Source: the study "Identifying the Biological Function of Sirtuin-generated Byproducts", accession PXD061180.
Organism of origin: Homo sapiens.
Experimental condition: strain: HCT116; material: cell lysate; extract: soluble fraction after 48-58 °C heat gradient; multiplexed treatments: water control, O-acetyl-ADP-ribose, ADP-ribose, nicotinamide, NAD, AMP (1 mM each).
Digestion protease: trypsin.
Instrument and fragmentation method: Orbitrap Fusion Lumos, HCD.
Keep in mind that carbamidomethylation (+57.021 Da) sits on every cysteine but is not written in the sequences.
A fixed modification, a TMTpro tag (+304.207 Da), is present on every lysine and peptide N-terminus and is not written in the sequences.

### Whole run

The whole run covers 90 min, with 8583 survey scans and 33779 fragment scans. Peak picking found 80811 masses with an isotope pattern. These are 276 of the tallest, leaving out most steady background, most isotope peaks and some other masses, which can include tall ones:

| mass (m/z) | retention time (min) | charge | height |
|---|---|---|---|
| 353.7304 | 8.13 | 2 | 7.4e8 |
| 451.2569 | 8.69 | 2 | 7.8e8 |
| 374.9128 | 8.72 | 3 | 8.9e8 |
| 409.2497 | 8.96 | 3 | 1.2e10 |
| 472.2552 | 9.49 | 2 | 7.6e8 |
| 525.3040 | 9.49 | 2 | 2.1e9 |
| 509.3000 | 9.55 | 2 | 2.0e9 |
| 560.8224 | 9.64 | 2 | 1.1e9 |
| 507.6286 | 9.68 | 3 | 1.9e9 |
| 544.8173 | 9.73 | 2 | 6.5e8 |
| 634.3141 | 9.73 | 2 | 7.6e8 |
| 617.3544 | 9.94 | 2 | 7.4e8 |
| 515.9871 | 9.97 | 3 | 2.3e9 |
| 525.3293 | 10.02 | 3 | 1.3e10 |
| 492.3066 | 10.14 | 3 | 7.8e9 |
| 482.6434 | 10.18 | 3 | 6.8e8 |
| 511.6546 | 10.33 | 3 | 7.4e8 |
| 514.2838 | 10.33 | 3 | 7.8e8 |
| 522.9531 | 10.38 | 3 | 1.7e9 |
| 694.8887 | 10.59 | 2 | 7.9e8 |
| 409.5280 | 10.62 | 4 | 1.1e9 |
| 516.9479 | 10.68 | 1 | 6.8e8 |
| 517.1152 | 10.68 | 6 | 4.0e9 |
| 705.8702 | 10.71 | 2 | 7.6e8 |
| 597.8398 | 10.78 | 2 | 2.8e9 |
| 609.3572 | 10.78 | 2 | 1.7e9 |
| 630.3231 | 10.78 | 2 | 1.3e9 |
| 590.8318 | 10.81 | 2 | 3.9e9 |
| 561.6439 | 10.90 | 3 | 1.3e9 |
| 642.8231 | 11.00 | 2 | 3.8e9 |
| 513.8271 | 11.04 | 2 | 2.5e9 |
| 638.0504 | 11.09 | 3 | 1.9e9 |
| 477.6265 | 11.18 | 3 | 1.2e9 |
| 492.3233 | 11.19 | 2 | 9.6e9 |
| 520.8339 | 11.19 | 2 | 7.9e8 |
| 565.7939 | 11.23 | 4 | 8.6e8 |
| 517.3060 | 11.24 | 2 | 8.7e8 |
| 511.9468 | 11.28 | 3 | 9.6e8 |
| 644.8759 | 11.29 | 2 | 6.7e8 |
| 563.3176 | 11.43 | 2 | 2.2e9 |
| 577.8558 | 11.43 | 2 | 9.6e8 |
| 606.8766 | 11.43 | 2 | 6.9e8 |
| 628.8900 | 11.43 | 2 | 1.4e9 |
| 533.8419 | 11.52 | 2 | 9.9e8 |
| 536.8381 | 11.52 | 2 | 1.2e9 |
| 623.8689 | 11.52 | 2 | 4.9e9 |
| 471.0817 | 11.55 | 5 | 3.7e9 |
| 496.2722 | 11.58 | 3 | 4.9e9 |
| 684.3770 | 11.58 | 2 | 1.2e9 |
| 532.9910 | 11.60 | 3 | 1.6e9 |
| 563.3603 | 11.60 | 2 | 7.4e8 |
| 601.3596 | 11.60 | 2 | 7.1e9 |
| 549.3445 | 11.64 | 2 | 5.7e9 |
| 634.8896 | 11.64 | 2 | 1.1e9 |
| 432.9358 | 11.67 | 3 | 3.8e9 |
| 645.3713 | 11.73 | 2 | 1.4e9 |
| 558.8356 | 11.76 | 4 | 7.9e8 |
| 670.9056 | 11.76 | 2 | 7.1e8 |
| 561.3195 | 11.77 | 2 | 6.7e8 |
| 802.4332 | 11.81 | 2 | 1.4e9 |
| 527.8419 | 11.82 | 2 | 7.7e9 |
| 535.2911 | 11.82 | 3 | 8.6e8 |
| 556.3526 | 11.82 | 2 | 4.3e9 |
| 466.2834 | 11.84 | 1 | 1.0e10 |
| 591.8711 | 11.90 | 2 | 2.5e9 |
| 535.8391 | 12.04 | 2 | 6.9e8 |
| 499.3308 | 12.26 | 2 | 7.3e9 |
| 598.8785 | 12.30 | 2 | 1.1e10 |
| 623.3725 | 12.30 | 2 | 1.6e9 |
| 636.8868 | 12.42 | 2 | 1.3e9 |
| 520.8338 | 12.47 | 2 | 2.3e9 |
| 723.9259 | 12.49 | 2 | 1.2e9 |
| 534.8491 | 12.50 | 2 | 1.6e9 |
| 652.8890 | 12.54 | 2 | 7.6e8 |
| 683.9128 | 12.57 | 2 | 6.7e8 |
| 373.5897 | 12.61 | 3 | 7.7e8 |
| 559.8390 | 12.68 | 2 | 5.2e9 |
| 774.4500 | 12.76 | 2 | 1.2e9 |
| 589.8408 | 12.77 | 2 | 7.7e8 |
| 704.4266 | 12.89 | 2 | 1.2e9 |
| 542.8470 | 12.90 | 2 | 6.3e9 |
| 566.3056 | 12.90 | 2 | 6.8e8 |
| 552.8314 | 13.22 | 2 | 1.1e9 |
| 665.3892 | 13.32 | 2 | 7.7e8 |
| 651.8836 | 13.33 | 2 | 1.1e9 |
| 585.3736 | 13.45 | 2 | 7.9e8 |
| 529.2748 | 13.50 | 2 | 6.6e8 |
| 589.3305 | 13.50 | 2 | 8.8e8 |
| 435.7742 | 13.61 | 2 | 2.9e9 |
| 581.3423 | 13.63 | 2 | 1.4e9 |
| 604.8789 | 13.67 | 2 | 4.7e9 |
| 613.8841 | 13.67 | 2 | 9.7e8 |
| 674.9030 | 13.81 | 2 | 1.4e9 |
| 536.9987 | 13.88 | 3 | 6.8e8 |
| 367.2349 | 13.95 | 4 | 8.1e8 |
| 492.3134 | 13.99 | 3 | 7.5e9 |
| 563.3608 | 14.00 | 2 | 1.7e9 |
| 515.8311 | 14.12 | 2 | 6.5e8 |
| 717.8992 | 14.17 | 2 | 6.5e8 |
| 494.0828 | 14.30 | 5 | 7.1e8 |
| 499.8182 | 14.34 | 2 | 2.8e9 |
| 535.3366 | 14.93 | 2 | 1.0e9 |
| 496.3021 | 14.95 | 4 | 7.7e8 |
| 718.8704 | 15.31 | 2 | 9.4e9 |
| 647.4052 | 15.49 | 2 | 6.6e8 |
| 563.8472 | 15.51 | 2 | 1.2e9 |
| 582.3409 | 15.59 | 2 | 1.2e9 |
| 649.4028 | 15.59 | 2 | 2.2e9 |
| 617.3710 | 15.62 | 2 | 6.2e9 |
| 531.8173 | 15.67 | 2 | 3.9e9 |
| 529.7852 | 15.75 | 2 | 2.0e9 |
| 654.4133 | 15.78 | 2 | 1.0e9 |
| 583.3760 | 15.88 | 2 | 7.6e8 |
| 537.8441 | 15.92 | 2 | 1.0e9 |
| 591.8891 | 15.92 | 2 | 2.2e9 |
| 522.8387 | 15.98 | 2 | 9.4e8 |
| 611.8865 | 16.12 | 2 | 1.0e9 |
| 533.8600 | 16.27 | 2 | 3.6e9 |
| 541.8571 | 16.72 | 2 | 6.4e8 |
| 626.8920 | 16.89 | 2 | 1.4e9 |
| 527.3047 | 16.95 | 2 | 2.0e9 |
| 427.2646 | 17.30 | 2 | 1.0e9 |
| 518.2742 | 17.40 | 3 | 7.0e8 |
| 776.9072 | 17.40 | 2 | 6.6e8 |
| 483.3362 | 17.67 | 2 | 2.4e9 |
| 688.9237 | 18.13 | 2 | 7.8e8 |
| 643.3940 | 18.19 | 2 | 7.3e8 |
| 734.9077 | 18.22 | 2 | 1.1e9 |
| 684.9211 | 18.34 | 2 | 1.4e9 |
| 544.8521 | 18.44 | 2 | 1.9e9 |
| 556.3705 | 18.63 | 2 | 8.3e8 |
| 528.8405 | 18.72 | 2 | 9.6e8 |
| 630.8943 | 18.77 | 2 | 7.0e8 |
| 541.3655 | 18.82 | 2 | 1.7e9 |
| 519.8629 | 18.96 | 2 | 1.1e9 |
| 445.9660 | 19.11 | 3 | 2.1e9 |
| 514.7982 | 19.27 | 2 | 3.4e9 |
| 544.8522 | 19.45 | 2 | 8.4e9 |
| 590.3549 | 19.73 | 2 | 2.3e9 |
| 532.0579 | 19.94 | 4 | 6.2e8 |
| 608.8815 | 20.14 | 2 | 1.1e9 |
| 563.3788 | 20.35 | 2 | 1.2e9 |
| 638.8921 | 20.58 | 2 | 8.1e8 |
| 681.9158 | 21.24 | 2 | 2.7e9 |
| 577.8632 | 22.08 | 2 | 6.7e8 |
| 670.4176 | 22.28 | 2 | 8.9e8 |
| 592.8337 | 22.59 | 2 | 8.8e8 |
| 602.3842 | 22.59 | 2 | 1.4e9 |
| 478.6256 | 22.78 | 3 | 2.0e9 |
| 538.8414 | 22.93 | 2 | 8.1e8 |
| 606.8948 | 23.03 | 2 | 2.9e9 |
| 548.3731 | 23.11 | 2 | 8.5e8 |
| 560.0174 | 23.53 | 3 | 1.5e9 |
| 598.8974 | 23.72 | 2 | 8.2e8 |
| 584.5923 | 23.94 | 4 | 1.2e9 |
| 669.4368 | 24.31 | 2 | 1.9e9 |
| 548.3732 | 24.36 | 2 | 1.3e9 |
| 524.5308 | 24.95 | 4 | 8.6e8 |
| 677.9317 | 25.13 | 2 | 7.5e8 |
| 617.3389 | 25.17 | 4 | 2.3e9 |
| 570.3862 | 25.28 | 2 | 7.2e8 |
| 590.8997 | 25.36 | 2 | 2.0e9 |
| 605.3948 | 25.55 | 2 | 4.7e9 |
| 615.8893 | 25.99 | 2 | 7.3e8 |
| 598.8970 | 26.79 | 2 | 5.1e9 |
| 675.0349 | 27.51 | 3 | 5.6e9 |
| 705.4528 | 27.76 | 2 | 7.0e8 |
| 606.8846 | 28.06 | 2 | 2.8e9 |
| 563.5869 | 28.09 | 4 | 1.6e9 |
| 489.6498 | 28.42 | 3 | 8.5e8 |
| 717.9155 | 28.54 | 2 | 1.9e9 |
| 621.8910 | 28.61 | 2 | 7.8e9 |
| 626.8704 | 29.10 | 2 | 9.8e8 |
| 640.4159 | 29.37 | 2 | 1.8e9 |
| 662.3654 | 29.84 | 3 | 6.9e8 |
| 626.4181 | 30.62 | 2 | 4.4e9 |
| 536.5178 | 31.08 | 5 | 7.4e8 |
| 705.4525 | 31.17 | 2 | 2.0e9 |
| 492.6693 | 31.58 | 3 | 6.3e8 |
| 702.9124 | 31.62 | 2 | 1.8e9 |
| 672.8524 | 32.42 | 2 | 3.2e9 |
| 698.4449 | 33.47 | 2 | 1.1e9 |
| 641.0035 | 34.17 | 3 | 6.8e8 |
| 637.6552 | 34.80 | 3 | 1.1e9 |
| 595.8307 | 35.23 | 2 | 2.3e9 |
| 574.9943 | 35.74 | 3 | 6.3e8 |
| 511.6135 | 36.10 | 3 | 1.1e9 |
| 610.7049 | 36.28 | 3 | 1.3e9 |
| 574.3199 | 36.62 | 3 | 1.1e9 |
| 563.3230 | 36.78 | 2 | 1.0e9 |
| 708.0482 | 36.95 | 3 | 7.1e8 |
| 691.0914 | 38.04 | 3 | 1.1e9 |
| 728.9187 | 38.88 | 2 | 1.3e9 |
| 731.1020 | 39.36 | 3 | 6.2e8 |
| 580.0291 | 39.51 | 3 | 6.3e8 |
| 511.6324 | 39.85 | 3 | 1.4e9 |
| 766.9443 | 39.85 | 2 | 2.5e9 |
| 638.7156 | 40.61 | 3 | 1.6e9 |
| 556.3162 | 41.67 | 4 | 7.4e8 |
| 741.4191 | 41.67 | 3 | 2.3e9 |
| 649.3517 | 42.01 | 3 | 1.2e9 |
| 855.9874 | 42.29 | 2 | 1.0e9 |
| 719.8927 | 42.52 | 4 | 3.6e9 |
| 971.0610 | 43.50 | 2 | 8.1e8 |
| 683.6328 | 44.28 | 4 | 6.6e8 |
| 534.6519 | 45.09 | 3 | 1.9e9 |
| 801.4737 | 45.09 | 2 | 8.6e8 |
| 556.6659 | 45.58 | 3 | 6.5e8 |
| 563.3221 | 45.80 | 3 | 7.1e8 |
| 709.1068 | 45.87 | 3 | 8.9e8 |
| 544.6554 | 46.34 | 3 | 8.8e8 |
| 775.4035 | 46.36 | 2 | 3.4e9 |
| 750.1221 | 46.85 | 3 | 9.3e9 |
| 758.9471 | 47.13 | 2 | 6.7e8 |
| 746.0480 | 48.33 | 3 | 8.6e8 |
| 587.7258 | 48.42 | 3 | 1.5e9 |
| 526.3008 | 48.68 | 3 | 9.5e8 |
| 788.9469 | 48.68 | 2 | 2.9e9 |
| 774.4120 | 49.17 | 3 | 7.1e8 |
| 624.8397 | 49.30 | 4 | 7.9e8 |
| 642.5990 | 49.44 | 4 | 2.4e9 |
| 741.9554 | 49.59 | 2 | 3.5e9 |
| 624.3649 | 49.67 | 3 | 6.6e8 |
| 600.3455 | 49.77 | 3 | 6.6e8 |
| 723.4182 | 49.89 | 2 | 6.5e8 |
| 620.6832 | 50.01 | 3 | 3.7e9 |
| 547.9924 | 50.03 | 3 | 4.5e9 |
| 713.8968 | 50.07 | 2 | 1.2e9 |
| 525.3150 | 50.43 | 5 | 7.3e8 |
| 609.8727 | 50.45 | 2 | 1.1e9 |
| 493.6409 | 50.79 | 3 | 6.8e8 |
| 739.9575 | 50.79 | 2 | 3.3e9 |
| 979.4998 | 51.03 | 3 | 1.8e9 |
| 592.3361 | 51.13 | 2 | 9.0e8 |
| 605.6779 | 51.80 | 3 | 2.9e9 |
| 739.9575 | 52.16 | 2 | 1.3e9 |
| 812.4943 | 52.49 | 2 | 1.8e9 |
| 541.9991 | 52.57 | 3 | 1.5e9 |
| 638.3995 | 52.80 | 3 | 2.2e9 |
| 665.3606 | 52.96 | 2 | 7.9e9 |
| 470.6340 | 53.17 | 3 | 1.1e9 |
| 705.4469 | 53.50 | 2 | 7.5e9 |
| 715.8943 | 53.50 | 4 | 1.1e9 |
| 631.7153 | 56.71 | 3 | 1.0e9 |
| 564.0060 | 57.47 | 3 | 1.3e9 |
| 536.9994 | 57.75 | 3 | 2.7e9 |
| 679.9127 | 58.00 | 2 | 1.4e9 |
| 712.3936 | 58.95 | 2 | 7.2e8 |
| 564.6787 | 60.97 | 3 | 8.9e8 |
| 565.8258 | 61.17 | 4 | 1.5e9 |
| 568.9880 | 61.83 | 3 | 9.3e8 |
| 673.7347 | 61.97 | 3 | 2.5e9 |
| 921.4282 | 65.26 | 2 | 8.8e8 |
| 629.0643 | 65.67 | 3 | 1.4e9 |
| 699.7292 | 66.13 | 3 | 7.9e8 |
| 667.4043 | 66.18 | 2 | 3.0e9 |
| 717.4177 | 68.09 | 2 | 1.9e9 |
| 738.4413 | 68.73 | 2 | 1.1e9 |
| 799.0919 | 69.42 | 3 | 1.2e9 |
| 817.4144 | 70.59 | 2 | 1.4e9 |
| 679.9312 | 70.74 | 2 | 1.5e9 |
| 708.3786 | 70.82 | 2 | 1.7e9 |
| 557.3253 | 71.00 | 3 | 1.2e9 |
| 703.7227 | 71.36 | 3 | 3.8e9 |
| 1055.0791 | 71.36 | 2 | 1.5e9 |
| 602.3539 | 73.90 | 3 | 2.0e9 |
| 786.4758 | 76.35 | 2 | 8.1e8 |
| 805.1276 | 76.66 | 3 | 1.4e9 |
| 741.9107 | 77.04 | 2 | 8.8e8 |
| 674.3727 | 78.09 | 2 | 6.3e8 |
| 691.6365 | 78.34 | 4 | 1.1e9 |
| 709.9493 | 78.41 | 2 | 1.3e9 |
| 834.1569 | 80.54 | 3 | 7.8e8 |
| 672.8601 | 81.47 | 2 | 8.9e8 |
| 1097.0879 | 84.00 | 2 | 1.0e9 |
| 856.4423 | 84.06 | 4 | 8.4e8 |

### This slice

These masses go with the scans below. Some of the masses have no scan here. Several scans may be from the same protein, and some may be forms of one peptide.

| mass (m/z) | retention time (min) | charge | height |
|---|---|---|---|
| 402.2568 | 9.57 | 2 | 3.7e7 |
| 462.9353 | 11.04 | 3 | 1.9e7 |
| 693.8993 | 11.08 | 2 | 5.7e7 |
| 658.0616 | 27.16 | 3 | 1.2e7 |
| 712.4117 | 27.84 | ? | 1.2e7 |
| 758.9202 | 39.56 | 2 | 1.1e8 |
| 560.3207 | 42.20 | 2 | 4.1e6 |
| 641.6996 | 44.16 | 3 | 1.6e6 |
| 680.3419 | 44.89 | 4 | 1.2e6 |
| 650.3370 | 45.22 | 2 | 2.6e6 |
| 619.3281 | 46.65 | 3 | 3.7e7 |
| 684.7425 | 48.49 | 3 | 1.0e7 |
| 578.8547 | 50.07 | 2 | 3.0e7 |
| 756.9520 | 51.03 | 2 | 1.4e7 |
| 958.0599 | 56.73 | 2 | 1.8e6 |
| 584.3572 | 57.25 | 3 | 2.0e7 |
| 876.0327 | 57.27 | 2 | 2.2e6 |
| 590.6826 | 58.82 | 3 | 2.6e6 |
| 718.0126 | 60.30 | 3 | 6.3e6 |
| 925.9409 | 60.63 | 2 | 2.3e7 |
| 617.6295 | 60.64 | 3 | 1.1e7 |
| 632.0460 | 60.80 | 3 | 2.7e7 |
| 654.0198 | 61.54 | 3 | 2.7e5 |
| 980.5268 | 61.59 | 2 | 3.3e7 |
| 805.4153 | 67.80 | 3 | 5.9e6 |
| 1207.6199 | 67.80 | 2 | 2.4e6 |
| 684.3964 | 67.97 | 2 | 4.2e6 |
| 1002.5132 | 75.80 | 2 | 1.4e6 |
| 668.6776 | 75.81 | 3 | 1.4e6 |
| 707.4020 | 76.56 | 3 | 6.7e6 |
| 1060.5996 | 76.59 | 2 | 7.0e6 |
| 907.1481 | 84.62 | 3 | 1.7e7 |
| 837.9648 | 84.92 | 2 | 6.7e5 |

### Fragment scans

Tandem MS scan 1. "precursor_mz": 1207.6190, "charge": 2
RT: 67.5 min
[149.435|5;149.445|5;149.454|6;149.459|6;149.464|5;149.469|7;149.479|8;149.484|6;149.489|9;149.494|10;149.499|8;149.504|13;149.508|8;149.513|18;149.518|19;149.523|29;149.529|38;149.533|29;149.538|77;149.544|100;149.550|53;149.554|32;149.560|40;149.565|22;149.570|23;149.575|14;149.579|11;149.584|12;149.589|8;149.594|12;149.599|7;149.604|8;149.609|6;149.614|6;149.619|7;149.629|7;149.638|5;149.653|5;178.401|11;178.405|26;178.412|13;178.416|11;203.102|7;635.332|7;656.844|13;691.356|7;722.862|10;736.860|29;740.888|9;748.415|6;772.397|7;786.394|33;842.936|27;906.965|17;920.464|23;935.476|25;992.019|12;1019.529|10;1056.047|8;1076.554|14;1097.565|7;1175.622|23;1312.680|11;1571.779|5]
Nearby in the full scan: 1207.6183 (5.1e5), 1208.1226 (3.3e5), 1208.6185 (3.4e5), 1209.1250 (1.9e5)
Candidate: SNELGDVGVHCVLQGLQTPS (secure)
Peak annotations:
ion	m/z
y2	203.102
b3	635.332
b4	748.415
b6	920.464
b7	1019.529
b8	1076.554
b9	1175.622
b10	1312.680
b10^2	656.844
b11^2	736.860
b12	1571.779
b12^2	786.394
b13^2	842.936
b14^2	906.965
b15^2	935.476
b16^2	992.019
b17^2	1056.047
b18-H2O^2	1097.565

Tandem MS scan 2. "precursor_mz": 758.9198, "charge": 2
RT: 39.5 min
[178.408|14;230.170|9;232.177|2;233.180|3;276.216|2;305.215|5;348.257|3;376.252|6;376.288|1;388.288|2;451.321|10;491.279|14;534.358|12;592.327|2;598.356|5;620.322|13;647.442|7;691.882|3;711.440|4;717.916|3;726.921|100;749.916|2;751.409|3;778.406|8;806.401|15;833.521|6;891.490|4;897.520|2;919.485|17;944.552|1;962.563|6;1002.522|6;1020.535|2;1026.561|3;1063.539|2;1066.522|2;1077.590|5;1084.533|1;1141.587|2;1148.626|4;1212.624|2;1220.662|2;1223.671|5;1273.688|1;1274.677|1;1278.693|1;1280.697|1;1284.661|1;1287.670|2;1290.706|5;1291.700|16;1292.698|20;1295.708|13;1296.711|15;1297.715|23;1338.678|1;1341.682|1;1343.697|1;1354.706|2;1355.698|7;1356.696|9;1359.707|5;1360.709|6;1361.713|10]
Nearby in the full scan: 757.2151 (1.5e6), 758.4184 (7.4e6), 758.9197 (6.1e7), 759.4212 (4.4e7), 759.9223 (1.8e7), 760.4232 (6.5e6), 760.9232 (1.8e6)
Candidate: ADEWLM(ox)K (secure)
Peak annotations:
ion	m/z
y1	451.321
y2	598.356
y3	711.440
y4	897.520
y5	1026.561
y6	1141.587
b1	376.252
b2	491.279
b3	620.322
b4	806.401
b5	919.485
b6	1066.522
y2-CH4SO	534.358
y3-CH4SO	647.442
y4-CH4SO	833.521
y5-CH4SO	962.563
y6-CH4SO	1077.590
b6-CH4SO	1002.522
a1	348.257
a3	592.327
a4	778.406
a5	891.490
prec-CH4SO^2	726.921
prec-H2O^2	749.916
whole tag	305.215

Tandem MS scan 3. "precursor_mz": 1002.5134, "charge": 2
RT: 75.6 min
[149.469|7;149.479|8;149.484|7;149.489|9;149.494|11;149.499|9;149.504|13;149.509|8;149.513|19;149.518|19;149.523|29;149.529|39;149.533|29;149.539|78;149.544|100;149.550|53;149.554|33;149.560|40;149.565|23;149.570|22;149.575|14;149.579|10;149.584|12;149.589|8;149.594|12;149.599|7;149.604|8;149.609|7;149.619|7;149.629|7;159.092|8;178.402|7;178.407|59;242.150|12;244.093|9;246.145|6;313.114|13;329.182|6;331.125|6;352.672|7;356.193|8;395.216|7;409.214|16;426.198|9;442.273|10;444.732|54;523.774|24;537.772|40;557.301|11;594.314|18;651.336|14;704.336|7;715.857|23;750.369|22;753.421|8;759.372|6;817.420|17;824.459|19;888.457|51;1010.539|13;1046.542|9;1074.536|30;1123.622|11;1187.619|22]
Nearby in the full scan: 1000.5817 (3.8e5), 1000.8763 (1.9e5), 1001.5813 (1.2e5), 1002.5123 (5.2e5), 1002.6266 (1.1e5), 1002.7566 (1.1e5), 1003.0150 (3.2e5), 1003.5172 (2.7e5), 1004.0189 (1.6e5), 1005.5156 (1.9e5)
Candidate: HDM(ox)LAWINESLQLN (secure)
Peak annotations:
ion	m/z
y2	246.145
b1	442.273
b2	557.301
b3	704.336
b4	817.420
b5	888.457
b6	1074.536
b7	1187.619
b7^2	594.314
b8^2	651.336
b9^2	715.857
b10^2	759.372
y3-H2O	356.193
b4-CH4SO	753.421
b5-CH4SO	824.459
b6-CH4SO	1010.539
b7-CH4SO	1123.622
b10-H2O^2	750.369
a6	1046.542
imm W	159.092

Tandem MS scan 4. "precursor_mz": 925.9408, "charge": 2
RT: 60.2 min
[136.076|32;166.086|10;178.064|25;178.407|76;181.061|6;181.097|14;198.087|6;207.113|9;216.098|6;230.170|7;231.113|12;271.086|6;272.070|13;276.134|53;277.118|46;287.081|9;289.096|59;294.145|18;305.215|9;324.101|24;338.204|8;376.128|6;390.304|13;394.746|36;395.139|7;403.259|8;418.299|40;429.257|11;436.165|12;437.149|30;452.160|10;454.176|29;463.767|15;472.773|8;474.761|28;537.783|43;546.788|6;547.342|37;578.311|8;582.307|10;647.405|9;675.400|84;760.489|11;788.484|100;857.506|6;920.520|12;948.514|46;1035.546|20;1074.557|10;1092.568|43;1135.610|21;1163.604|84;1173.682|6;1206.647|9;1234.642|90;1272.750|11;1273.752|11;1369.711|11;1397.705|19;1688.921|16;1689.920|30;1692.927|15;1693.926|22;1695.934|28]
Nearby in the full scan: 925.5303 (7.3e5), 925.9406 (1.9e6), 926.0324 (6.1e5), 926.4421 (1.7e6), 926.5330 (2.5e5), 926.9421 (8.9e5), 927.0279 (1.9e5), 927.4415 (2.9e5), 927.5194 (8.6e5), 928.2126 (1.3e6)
Candidate: IEQLCSGAAYCQF (secure)
Peak annotations:
ion	m/z
y1	166.086
y2	294.145
y3	454.176
b1	418.299
b2	547.342
b3	675.400
b4	788.484
b5	948.514
b6	1035.546
b7	1092.568
b8	1163.604
b9	1234.642
b10	1397.705
y2-H2O	276.134
y2-NH3	277.118
y3-H2O	436.165
y3-NH3	437.149
b7-H2O	1074.557
a1	390.304
a3	647.405
a4	760.489
a5	920.520
a8	1135.610
a9	1206.647
a10	1369.711
internal-SGA-H2O	198.087
internal-SGA	216.098
internal-CQ	289.096
internal-YC	324.101
internal-CSGA	376.128
internal-AYC	395.139
internal-YCQ	452.160
imm Y	136.076
whole tag	305.215

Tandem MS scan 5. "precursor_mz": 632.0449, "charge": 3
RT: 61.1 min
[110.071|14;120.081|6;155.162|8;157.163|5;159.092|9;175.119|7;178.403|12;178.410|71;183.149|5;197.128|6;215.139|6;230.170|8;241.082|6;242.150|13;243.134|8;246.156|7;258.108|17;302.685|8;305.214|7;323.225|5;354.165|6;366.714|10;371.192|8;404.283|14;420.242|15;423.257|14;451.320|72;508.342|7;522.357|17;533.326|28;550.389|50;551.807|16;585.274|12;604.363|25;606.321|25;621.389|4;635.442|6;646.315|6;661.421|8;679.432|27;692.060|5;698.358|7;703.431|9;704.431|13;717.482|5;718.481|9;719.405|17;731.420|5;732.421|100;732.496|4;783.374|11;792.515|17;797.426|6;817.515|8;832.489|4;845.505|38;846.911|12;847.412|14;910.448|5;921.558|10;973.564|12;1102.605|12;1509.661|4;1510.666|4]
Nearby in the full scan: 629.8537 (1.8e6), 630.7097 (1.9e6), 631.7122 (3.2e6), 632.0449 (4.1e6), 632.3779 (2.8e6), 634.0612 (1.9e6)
Candidate: VEAQLQELQ(deam)VK (secure)
Peak annotations:
ion	m/z
y1	451.320
y2	550.389
y3	679.432
y4	792.515
y5	921.558
b1	404.283
b2	533.326
b3	604.363
b4	732.421
b5	845.505
b6	973.564
b7	1102.605
y3-H2O	661.421
a4	704.431
a5	817.515
internal-EL-CO	215.139
internal-QL	242.150
internal-EL	243.134
internal-QE	258.108
internal-LQE	371.192
whole tag	305.214

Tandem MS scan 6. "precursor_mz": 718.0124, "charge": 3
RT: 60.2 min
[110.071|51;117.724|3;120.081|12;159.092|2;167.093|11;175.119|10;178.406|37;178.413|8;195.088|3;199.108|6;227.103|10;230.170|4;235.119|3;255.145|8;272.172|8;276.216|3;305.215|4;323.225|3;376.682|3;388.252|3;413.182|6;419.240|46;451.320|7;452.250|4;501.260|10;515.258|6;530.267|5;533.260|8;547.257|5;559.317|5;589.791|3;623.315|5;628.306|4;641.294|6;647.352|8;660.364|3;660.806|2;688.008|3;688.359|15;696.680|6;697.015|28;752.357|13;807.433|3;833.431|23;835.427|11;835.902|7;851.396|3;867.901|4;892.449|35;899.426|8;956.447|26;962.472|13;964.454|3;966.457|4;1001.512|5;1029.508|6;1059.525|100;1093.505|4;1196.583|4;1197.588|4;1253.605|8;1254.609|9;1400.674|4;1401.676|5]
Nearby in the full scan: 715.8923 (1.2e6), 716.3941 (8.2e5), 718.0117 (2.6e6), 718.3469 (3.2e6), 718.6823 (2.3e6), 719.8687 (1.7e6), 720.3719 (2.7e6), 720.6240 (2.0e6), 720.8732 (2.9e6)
Candidate: M(ox)GNEFGHPEWLDFPR (secure)
Peak annotations:
ion	m/z
y1	175.119
y2	272.172
y3	419.240
y5	647.352
y6	833.431
y7	962.472
y8	1059.525
y8^2	530.267
y9	1196.583
y10	1253.605
y11	1400.674
b1	452.250
b3	623.315
b4	752.357
b5	899.426
b6	956.447
b7	1093.505
b7^2	547.257
y2-NH3	255.145
y9-H2O^2	589.791
b3-CH4SO	559.317
b4-CH4SO	688.359
b5-CH4SO	835.427
b6-CH4SO	892.449
b7-CH4SO	1029.508
prec-CH4SO^3	696.680
internal-GH-CO	167.093
internal-GH	195.088
internal-PE-CO	199.108
internal-PE	227.103
internal-HP	235.119
internal-PEW	413.182
internal-PEWLD	641.294
imm H	110.071
imm F	120.081
imm W	159.092
whole tag	305.215
y9 M+1	1197.588
y10 M+1	1254.609
y11 M+1	1401.676

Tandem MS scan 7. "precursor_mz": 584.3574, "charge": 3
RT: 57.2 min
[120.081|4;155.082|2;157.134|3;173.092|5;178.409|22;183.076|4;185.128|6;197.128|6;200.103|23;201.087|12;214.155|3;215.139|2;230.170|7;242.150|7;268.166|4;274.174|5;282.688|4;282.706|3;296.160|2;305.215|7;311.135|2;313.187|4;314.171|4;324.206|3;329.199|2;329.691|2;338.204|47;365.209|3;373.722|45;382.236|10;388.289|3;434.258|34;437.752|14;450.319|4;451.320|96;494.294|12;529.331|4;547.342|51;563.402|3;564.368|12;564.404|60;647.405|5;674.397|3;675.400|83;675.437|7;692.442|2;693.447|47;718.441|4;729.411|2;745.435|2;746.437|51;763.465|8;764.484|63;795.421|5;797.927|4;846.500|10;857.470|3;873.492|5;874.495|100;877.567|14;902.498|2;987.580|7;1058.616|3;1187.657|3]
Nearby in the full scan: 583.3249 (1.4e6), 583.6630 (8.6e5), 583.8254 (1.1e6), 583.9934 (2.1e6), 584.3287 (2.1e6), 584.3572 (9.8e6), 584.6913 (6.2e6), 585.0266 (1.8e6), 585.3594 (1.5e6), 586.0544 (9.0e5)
Candidate: ELQAQIAELK (secure)
Peak annotations:
ion	m/z
y1	451.320
y2	564.404
y2^2	282.706
y3	693.447
y4	764.484
y5	877.567
b1	434.258
b2	547.342
b3	675.400
b4	746.437
b5	874.495
b6	987.580
b7	1058.616
b8	1187.657
y3-H2O	675.437
b2-H2O	529.331
b4-NH3	729.411
b5-NH3	857.470
a3	647.405
a4	718.441
a5	846.500
internal-IA-CO	157.134
internal-AE-CO	173.092
internal-AE-H2O	183.076
internal-IA	185.128
internal-QA	200.103
internal-AE	201.087
internal-LQ-CO	214.155
internal-LQ	242.150
internal-IAE-H2O	296.160
internal-LQA	313.187
internal-IAE	314.171
whole tag	305.215

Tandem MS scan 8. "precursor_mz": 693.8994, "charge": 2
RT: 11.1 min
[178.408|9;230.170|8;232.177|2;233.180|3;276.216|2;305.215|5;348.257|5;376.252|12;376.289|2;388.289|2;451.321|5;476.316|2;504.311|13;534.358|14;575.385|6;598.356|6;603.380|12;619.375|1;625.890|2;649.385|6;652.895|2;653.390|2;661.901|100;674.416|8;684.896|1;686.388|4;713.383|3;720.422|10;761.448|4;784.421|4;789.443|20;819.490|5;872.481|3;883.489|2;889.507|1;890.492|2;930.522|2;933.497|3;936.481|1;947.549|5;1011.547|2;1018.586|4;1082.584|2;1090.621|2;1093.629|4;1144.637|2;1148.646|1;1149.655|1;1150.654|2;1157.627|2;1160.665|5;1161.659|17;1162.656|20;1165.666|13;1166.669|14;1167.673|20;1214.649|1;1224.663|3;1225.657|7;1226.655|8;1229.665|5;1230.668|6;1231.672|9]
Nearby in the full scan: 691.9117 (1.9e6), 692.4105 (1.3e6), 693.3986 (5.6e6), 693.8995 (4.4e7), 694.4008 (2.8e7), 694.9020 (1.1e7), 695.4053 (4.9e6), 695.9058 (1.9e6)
Candidate: AQVADM(ox)K (secure)
Peak annotations:
ion	m/z
y1	451.321
y2	598.356
y3	713.383
y4	784.421
y5	883.489
y6	1011.547
b1	376.252
b2	504.311
b3	603.380
b4	674.416
b5	789.443
b6	936.481
y2-CH4SO	534.358
y3-CH4SO	649.385
y4-CH4SO	720.422
y5-CH4SO	819.490
y6-CH4SO	947.549
b6-CH4SO	872.481
a1	348.257
a2	476.316
a3	575.385
a5	761.448
prec-CH4SO^2	661.901
prec-H2O^2	684.896
whole tag	305.215

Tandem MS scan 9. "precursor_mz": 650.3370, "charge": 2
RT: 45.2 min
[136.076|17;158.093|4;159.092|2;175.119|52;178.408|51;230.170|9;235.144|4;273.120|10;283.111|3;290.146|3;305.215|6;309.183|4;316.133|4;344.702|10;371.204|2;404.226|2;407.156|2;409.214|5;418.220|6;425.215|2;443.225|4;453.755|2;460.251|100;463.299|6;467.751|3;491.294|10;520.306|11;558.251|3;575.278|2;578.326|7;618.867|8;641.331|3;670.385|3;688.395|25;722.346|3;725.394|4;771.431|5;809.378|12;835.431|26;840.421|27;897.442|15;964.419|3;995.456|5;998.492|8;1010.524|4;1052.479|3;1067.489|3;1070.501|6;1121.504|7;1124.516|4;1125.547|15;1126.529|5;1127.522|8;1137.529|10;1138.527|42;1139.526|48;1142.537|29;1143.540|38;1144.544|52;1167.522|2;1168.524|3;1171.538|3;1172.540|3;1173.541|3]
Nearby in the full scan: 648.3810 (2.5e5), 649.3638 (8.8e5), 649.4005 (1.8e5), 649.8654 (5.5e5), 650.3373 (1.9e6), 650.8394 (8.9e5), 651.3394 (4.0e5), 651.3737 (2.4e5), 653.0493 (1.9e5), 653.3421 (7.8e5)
Candidate: WSFDGIDR (secure)
Peak annotations:
ion	m/z
y1	175.119
y2	290.146
y4	460.251
y5	575.278
y6	722.346
y7	809.378
b1	491.294
b2	578.326
b3	725.394
b4	840.421
b5	897.442
b6	1010.524
b7	1125.547
y1-NH3	158.093
y2-NH3	273.120
y4-NH3	443.225
y5-NH3	558.251
a1	463.299
prec-H2O^2	641.331
internal-SFDG	407.156
imm W	159.092
whole tag	305.215

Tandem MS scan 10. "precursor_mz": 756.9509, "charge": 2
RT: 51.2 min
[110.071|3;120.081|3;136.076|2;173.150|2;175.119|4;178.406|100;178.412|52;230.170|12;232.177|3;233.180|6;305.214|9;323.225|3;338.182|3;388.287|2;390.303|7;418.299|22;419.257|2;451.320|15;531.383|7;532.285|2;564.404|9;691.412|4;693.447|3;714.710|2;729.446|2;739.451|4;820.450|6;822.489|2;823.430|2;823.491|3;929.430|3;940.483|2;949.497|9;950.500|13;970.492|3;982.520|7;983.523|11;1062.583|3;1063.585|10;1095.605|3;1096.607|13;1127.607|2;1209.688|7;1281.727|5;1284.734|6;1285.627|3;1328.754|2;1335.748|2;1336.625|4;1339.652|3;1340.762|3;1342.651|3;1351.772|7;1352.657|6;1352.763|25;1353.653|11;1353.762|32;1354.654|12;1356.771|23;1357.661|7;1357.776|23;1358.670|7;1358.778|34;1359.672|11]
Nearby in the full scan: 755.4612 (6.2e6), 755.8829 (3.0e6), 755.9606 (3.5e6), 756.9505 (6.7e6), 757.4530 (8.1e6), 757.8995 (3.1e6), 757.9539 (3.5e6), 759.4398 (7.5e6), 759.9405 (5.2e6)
Candidate: LICEELK (favoured) / LLCEELK (outside chance)
Peak annotations for the leading candidate:
ion	m/z
y1	451.320
y2	564.404
y3	693.447
y4	822.489
y5	982.520
y6	1095.605
b1	418.299
b2	531.383
b3	691.412
b4	820.450
b5	949.497
b6	1062.583
a1	390.303
whole tag	305.214

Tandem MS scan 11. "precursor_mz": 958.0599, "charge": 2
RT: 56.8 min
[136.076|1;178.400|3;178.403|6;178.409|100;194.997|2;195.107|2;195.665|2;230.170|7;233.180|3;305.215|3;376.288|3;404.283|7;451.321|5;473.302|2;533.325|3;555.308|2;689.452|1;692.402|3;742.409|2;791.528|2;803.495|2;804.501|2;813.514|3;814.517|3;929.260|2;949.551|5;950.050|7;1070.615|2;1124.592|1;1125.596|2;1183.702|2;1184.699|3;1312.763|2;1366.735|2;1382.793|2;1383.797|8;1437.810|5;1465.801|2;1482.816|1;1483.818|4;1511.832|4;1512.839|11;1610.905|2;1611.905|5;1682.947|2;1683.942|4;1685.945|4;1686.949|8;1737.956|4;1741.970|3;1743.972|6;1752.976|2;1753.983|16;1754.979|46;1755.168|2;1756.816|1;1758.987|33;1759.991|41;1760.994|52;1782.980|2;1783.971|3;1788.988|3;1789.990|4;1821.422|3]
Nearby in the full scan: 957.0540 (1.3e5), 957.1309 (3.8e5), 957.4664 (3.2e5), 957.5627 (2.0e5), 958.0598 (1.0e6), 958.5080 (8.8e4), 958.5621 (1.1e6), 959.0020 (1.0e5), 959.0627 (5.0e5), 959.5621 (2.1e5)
Candidate: VEAQLQELQVK plus a sodium ion in place of a proton (+21.982 Da), site not determined (uncertain)
Peak annotations:
ion	m/z
y1	451.321
y4	791.528
y6	1070.615
y7	1183.702
y9	1382.793
y10	1511.832
b1	404.283
b2	533.325
b7	1124.592
a1	376.288
prec-NH3^2	949.551
whole tag	305.215
prec-NH3^2 M+1	950.050
b7 M+1	1125.596

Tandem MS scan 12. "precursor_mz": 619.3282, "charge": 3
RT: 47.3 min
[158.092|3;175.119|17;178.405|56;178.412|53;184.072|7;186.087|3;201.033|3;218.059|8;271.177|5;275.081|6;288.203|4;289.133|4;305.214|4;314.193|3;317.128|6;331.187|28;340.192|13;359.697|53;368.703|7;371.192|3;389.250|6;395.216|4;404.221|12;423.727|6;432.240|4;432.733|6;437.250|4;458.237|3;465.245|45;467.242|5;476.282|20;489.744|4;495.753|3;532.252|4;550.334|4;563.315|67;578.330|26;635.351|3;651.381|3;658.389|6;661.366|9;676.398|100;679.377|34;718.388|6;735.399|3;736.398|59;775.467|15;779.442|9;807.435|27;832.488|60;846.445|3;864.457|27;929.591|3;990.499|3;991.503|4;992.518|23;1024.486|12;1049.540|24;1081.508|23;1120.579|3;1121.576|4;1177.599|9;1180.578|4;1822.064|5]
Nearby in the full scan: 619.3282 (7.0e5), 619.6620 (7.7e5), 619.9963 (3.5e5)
Candidate: CLTGAGCGVLSSTLR (secure)
Peak annotations:
ion	m/z
y1	175.119
y2	288.203
y3	389.250
y4	476.282
y5	563.315
y6	676.398
y7	775.467
y8	832.488
y9	992.518
y10	1049.540
y11	1120.579
y12	1177.599
b1	465.245
b2	578.330
b3	679.377
b4	736.398
b5	807.435
b6	864.457
b7	1024.486
b8	1081.508
b9	1180.578
y1-NH3	158.092
y2-NH3	271.177
y6-H2O	658.389
b3-H2O	661.366
b4-H2O	718.388
b6-H2O	846.445
a1	437.250
a2	550.334
a3	651.381
a5	779.442
internal-GAG	186.087
internal-GC	218.059
internal-GCG	275.081
internal-CGV	317.128
whole tag	305.214
y11 M+1	1121.576

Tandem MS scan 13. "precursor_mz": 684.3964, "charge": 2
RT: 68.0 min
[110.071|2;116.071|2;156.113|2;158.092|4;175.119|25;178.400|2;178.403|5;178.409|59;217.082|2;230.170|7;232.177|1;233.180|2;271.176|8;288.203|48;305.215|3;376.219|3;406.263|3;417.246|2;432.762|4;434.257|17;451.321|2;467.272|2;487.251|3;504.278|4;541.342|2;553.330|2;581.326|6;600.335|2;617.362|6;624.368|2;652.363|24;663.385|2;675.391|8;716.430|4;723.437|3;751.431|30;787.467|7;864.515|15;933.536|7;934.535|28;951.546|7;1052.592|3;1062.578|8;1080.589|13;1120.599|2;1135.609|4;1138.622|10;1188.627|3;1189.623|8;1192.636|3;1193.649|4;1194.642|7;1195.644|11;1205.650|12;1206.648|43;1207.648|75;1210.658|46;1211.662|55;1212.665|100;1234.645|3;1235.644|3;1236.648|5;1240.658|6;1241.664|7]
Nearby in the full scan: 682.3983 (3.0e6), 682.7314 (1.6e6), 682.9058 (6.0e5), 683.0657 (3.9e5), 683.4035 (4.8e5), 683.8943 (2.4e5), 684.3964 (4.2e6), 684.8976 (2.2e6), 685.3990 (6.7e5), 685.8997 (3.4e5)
Candidate: EFAVLSELR (secure)
Peak annotations:
ion	m/z
y1	175.119
y2	288.203
y3	417.246
y4	504.278
y5	617.362
y6	716.430
y7	787.467
y8	934.535
b1	434.257
b2	581.326
b3	652.363
b4	751.431
b5	864.515
b6	951.546
b7	1080.589
y1-NH3	158.092
y2-NH3	271.176
y4-NH3	487.251
y5-NH3	600.335
b6-H2O	933.536
b7-H2O	1062.578
a1	406.263
a2	553.330
a3	624.368
a4	723.437
a7	1052.592
prec-H2O^2	675.391
whole tag	305.215

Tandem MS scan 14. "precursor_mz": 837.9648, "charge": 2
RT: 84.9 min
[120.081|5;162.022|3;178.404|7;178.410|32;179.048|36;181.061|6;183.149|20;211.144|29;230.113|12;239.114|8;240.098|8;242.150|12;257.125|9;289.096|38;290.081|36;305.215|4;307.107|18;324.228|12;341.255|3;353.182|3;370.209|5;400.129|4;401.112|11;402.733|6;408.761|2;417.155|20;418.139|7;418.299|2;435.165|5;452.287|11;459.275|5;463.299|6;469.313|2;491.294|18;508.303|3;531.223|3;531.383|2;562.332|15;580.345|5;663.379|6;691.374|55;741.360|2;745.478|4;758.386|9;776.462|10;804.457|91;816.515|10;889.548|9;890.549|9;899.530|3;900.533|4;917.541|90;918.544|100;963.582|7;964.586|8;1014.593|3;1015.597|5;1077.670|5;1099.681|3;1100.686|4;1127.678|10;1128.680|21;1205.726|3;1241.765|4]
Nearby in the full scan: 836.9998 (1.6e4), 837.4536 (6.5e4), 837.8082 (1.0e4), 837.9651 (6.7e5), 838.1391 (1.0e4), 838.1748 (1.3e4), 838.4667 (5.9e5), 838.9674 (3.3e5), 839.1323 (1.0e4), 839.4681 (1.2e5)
Candidate: WAELLPLLQQC (secure)
Peak annotations:
ion	m/z
y1	179.048
y2	307.107
y3	435.165
y6	758.386
b1	491.294
b2	562.332
b3	691.374
b4	804.457
b5	917.541
b6	1014.593
b7	1127.678
y2-H2O	289.096
y2-NH3	290.081
y3-H2O	417.155
y3-NH3	418.139
y4-NH3	531.223
y6-NH3	741.360
b5-H2O	899.530
a1	463.299
a3	663.379
a4	776.462
a5	889.548
a7	1099.681
internal-LP-CO	183.149
internal-LP	211.144
internal-LQ	242.150
internal-QQ	257.125
internal-LLP	324.228
internal-LQQ	370.209
internal-PLLQ	452.287
internal-PLLQQ	580.345
whole tag	305.215
a5 M+1	890.549
b5 M+1	918.544

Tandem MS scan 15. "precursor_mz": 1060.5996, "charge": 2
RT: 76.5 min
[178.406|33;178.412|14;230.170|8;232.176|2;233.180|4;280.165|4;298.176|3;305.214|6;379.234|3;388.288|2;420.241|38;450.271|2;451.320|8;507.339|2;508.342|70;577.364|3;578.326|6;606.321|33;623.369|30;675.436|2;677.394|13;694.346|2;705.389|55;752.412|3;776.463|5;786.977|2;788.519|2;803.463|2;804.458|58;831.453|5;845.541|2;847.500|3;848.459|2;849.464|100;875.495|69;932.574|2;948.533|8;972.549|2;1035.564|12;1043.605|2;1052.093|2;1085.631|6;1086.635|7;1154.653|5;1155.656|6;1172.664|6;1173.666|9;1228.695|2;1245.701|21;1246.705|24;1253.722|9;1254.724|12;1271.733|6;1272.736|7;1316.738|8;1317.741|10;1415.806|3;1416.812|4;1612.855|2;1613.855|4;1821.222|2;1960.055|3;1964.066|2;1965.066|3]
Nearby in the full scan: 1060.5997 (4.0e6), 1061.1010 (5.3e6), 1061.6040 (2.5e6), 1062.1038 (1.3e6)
Candidate: DWVVAPISVPEN(deam)GK (secure)
Peak annotations:
ion	m/z
y1	451.320
y2	508.342
y3	623.369
y4	752.412
y5	849.464
y6	948.533
y7	1035.564
y9	1245.701
y10	1316.738
y11	1415.806
b1	420.241
b2	606.321
b3	705.389
b4	804.458
b5	875.495
b6	972.549
b7	1085.631
b8	1172.664
b9	1271.733
b12	1612.855
y5-H2O	831.453
b8-H2O	1154.653
b9-H2O	1253.722
a2	578.326
a3	677.394
a4	776.463
a5	847.500
prec-NH3^2	1052.093
internal-PIS-H2O	280.165
internal-PIS	298.176
whole tag	305.214
b7 M+1	1086.635
b8-H2O M+1	1155.656
y9 M+1	1246.705
b9-H2O M+1	1254.724
b9 M+1	1272.736
y10 M+1	1317.741
y11 M+1	1416.812
b12 M+1	1613.855

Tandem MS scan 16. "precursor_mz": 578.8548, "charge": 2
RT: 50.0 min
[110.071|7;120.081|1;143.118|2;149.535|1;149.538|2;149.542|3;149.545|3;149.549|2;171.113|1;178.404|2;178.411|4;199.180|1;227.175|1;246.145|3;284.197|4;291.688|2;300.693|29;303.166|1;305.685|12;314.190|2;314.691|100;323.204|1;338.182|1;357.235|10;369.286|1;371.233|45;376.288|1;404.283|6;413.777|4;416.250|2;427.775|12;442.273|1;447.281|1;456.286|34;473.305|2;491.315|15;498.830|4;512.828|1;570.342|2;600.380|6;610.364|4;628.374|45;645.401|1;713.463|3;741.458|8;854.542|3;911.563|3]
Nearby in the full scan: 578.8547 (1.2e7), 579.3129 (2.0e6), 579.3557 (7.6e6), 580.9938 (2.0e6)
Candidate: VSHLLGIN (secure)
Peak annotations:
ion	m/z
y2	246.145
y3	303.166
y4	416.250
b1	404.283
b2	491.315
b3	628.374
b4	741.458
b4^2	371.233
b5	854.542
b5^2	427.775
b6	911.563
b6^2	456.286
b7^2	512.828
b2-H2O	473.305
b3-H2O	610.364
b6-H2O^2	447.281
a1	376.288
a3	600.380
a4	713.463
prec-NH3^2	570.342
internal-LG-CO	143.118
internal-LG	171.113
internal-LL-CO	199.180
internal-LL	227.175
internal-LLG	284.197
internal-SHL	338.182
imm H	110.071

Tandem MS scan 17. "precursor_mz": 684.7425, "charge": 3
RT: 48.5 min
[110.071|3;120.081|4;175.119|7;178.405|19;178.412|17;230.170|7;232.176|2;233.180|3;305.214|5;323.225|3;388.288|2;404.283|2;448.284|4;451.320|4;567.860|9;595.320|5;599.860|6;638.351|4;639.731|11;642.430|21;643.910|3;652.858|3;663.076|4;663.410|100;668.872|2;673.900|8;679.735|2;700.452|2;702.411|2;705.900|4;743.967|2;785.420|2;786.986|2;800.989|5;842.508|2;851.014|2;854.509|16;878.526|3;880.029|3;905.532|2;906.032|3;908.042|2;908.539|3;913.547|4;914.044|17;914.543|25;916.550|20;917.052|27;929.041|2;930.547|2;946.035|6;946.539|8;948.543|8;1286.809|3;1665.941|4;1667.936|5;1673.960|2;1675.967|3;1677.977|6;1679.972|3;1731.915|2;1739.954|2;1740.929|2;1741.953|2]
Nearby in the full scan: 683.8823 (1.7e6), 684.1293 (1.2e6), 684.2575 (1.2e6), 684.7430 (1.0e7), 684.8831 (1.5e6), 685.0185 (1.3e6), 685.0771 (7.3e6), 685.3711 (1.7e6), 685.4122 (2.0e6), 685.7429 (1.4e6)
Candidate: M(ox)NSIKPDLIQLR (probable)
Peak annotations:
ion	m/z
y1	175.119
y5	642.430
y7	854.509
y8	1286.809
y8^2	643.910
y9^2	700.452
y10^2	743.967
y11^2	800.989
b5^2	599.860
b7^2	705.900
b4-CH4SO	702.411
b11-H2O^2	930.547
prec-CH4SO^3	663.410
whole tag	305.214

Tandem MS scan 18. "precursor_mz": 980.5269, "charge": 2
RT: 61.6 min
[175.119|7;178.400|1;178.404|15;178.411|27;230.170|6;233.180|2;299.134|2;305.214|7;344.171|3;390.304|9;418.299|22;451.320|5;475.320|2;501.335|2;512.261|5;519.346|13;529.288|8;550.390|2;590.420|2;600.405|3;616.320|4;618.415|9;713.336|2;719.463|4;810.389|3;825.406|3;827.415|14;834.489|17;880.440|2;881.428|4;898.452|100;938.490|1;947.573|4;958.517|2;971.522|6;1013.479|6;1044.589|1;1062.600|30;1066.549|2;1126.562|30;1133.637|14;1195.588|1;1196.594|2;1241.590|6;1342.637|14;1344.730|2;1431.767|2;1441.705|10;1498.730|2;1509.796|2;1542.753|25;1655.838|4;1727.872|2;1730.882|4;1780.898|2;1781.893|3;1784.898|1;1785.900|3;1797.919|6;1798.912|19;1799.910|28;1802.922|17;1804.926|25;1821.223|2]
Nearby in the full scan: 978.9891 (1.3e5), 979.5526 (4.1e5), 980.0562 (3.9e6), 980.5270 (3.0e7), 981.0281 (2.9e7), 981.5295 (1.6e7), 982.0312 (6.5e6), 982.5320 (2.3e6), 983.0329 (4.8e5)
Candidate: LTVTDLDAPNSPAWR (secure)
Peak annotations:
ion	m/z
y1	175.119
y4	529.288
y5	616.320
y7	827.415
y8	898.452
y9	1013.479
y10	1126.562
y11	1241.590
y12	1342.637
y13	1441.705
y14	1542.753
b1	418.299
b2	519.346
b3	618.415
b4	719.463
b5	834.489
b6	947.573
b7	1062.600
b8	1133.637
b10	1344.730
b11	1431.767
y2-NH3	344.171
y4-NH3	512.261
y6-NH3	713.336
y7-NH3	810.389
y8-H2O	880.440
y8-NH3	881.428
b2-H2O	501.335
b3-H2O	600.405
b7-H2O	1044.589
a1	390.304
a3	590.420
prec-H2O^2	971.522
internal-PNS	299.134
whole tag	305.214

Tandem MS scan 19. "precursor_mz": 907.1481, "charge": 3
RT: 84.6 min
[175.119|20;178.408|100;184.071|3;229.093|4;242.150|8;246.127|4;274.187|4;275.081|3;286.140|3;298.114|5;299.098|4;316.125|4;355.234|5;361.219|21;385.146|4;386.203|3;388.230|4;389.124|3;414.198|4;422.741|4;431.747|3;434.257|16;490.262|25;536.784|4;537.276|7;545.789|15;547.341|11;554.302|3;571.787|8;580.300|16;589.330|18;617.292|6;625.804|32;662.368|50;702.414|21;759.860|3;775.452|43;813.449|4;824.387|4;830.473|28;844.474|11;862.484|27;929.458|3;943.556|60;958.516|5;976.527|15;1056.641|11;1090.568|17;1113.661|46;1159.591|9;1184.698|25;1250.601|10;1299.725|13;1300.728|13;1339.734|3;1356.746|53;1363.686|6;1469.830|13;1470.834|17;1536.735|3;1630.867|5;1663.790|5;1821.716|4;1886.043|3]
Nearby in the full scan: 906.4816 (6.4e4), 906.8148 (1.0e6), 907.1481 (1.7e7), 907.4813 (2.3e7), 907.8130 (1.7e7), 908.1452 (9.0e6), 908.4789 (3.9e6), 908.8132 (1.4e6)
Candidate: ELDLSNNCLGDAGILQLVESVR (secure)
Peak annotations:
ion	m/z
y1	175.119
y2	274.187
y3	361.219
y4	490.262
y5	589.330
y6	702.414
y7	830.473
y8	943.556
y9	1056.641
y10	1113.661
y11	1184.698
y12	1299.725
y13	1356.746
y14	1469.830
b1	434.257
b2	547.341
b3	662.368
b4	775.452
b5	862.484
b6	976.527
b7	1090.568
b8	1250.601
b9	1363.686
b13	1663.790
y7-NH3	813.449
b5-H2O	844.474
b6-H2O	958.516
internal-NN	229.093
internal-LQ	242.150
internal-NC	275.081
internal-LGD	286.140
internal-SNN-H2O	298.114
internal-SNN	316.125
internal-ILQ	355.234
internal-NNC	389.124
y12 M+1	1300.728
y14 M+1	1470.834

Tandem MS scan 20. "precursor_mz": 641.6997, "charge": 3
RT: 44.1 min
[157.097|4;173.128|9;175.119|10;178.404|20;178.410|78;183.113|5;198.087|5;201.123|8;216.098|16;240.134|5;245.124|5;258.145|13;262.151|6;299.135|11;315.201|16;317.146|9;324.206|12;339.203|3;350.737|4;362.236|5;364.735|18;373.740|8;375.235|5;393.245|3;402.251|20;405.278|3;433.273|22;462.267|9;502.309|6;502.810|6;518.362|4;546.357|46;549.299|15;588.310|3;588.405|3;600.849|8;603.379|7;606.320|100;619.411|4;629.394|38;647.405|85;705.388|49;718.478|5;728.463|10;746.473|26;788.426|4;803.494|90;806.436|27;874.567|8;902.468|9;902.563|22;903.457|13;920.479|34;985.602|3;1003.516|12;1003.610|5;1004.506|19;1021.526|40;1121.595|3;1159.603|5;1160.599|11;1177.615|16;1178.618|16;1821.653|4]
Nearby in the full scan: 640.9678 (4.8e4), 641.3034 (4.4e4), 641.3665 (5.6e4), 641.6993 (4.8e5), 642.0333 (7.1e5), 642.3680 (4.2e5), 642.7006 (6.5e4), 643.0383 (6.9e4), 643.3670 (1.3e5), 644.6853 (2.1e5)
Candidate: GALTVGVTNTVGSSISR (secure)
Peak annotations:
ion	m/z
y1	175.119
y2	262.151
y3	375.235
y4	462.267
y5	549.299
y6	606.320
y7	705.388
y8	806.436
y9	920.479
y10	1021.526
y12	1177.615
b1	362.236
b2	433.273
b3	546.357
b4	647.405
b5	746.473
b6	803.494
b7	902.563
b8	1003.610
y2-NH3	245.124
y6-H2O	588.310
y8-H2O	788.426
y9-H2O	902.468
y9-NH3	903.457
y10-H2O	1003.516
y10-NH3	1004.506
y12-H2O	1159.603
y12-NH3	1160.599
b4-H2O	629.394
b5-H2O	728.463
b8-H2O	985.602
a2	405.278
a3	518.362
a4	619.411
a5	718.478
a7	874.567
internal-VG	157.097
internal-TV-CO	173.128
internal-TV-H2O	183.113
internal-TN-H2O	198.087
internal-TV	201.123
internal-TN	216.098
internal-TVG-H2O	240.134
internal-TVG	258.145
internal-TNT-H2O	299.135
internal-TNT	317.146
y12 M+1	1178.618

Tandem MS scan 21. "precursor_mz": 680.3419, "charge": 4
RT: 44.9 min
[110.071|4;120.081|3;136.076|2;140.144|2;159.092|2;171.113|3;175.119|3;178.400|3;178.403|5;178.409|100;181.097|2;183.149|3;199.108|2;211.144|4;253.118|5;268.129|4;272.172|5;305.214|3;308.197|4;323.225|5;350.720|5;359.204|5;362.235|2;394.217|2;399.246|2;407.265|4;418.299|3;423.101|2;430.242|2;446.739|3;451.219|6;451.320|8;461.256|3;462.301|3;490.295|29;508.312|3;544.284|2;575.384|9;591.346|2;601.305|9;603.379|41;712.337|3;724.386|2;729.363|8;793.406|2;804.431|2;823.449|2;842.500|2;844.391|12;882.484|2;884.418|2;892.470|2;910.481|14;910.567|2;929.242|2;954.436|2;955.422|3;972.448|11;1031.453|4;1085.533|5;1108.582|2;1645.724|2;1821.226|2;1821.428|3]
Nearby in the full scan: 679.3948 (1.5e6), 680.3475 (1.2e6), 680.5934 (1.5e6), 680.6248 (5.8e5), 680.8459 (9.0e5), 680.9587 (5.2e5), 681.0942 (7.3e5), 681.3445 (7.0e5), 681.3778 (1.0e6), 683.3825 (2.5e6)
Candidate: GQIPPLVTTDCM(ox)IQDQGNASPR (secure)
Peak annotations:
ion	m/z
y1	175.119
y2	272.172
y3	359.204
y4	430.242
y5	544.284
y6	601.305
y7	729.363
y8	844.391
y9	972.448
y10	1085.533
b1	362.235
b2	490.295
b3	603.379
b6	910.567
y7-NH3	712.337
y9-H2O	954.436
y9-NH3	955.422
y15-CH4SO	1645.724
a2	462.301
a3	575.384
internal-IPP	308.197
internal-PPLV	407.265
internal-DCM(ox)	423.101
internal-PPLVT	508.312
whole tag	305.214

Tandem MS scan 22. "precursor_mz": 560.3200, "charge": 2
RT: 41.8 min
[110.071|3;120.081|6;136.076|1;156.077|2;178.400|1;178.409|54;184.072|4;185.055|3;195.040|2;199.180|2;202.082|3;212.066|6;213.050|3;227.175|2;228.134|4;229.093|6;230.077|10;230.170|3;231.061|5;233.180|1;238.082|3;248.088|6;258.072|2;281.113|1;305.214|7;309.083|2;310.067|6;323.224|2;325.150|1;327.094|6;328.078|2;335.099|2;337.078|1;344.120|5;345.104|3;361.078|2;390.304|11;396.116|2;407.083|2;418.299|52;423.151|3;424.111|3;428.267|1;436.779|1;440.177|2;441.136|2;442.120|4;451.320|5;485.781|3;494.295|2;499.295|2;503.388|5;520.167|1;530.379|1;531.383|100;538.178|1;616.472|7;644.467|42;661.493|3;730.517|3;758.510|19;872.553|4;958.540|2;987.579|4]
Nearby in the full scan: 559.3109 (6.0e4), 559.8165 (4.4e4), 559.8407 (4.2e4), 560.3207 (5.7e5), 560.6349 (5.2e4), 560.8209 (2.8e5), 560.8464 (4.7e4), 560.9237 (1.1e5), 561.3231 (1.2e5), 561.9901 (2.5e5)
Candidate: LLLNNDN (secure)
Peak annotations:
ion	m/z
y2	248.088
b1	418.299
b2	531.383
b3	644.467
b4	758.510
b5	872.553
b6	987.579
y2-H2O	230.077
y2-NH3	231.061
y3-H2O	344.120
y3-NH3	345.104
a1	390.304
a2	503.388
a3	616.472
a4	730.517
internal-LL-CO	199.180
internal-LL	227.175
internal-LN	228.134
internal-NN	229.093
whole tag	305.214

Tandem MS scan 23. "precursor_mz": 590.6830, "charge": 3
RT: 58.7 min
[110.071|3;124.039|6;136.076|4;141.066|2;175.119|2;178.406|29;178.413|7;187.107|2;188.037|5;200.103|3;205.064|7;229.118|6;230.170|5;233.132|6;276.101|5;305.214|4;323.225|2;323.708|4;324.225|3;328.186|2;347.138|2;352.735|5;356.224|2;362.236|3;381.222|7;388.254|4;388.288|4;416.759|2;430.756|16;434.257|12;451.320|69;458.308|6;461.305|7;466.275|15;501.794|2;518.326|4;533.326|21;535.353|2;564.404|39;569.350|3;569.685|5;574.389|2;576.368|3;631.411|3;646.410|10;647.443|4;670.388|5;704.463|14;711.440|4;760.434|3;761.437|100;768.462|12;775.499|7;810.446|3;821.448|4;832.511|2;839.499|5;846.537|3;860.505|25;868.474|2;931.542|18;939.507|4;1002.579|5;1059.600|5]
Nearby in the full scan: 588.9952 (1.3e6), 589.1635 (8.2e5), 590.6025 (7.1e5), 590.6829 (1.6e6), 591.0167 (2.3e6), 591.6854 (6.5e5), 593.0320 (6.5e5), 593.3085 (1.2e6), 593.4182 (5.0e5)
Candidate: EVLDVAAGM(ox)IK (secure)
Peak annotations:
ion	m/z
y1	451.320
y2	564.404
y3	711.440
y3^2	356.224
y4	768.462
y5	839.499
b1	434.257
b2	533.326
b3	646.410
b4	761.437
b5	860.505
b6	931.542
b7	1002.579
b8	1059.600
y3-CH4SO	647.443
y3-CH4SO^2	324.225
y4-CH4SO	704.463
y5-CH4SO	775.499
y6-CH4SO	846.537
a5	832.511
prec-CH4SO^3	569.350
internal-AAG	200.103
internal-GM(ox)	205.064
internal-LD	229.118
internal-AGM(ox)	276.101
internal-VLD	328.186
internal-AAGM(ox)	347.138
whole tag	305.214
prec-CH4SO^3 M+1	569.685

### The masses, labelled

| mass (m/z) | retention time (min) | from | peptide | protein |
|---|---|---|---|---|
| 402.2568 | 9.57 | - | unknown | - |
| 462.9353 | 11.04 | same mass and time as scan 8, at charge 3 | AQVADM(ox)K | MYH9 |
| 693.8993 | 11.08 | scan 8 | AQVADM(ox)K | MYH9 |
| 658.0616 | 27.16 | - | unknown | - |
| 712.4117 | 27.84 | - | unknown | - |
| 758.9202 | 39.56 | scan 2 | ADEWLM(ox)K | MYH9 (or a close relative) |
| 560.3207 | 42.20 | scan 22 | LLLNNDN | CAPZA1 (or a close relative) |
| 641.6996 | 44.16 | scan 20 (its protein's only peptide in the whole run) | GALTVGVTNTVGSSISR | GFPT2 (rests on one peptide) |
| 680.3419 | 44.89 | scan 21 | GQIPPLVTTDCM(ox)IQDQGNASPR | SEC24D |
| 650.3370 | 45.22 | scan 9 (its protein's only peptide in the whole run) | WSFDGIDR | RAB40B (or a close relative) (rests on one peptide) |
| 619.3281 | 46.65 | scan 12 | CLTGAGCGVLSSTLR | RNH1 |
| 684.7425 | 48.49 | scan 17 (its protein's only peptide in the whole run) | M(ox)NSIKPDLIQLR | PIK3R1 (or a close relative) (rests on one peptide) |
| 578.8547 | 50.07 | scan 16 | VSHLLGIN | MYH9 |
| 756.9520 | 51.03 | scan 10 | LICEELK (I or L uncertain) | SEC24D (or a close relative) |
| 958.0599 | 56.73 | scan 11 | VEAQLQELQVK and a sodium ion in place of a proton (+21.982 Da), position not fixed by the fragments (only a guess) | MYH9, if the peptide is right |
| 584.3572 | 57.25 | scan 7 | ELQAQIAELK | MYH9 |
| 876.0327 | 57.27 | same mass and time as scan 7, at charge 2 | ELQAQIAELK | MYH9 |
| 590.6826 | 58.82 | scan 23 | EVLDVAAGM(ox)IK | METAP1 |
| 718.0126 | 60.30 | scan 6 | M(ox)GNEFGHPEWLDFPR | GBE1 |
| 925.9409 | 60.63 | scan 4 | IEQLCSGAAYCQF | MAPRE1 (or a close relative) |
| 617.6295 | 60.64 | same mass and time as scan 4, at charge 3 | IEQLCSGAAYCQF | MAPRE1 (or a close relative) |
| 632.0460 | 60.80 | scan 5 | VEAQLQELQ(deam)VK | MYH9 |
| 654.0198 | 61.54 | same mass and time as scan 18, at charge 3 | LTVTDLDAPNSPAWR | CDH3 |
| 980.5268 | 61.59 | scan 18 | LTVTDLDAPNSPAWR | CDH3 |
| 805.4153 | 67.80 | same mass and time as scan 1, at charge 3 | SNELGDVGVHCVLQGLQTPS | RNH1 |
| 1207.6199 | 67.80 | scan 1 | SNELGDVGVHCVLQGLQTPS | RNH1 |
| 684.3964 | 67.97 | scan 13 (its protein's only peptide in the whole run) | EFAVLSELR | RGL2 (rests on one peptide) |
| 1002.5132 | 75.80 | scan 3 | HDM(ox)LAWINESLQLN | MAPRE1 |
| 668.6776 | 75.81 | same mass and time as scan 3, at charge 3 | HDM(ox)LAWINESLQLN | MAPRE1 |
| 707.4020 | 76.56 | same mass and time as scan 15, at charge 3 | DWVVAPISVPEN(deam)GK | CDH3 |
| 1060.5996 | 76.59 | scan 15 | DWVVAPISVPEN(deam)GK | CDH3 |
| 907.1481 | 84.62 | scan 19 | ELDLSNNCLGDAGILQLVESVR | RNH1 |
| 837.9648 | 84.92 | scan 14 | WAELLPLLQQC | RNH1 |

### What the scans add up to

- Scans 1, 12, 14 and 19: 4 peptides of Ribonuclease inhibitor (RNH1, P13489). These scans cover residues 20-30, 65-84, 96-110 and 402-423 of its 461 residues.
- Scans 2, 5, 7, 8 and 16: 5 peptides of Myosin-9 (MYH9, P35579). These scans cover residues 374-381, 581-587, 1066-1075, 1250-1260 and 1364-1370 of its 1960 residues. 1 of the peptides could also come from a close relative. Scan 11 may belong here too.
- Scans 3 and 4: 2 peptides of Microtubule-associated protein RP/EB family member 1 (MAPRE1, Q15691). These scans cover residues 18-31 and 35-47 of its 268 residues. 1 of the peptides could also come from a close relative.
- Scans 10 and 21: 2 peptides of Protein transport protein Sec24D (SEC24D, O94855). These scans cover residues 289-310 and 460-466 of its 1032 residues. 1 of the peptides could also come from a close relative.
- Scans 15 and 18: 2 peptides of Cadherin-3 (CDH3, P22223). These scans cover residues 108-121 and 349-363 of its 829 residues.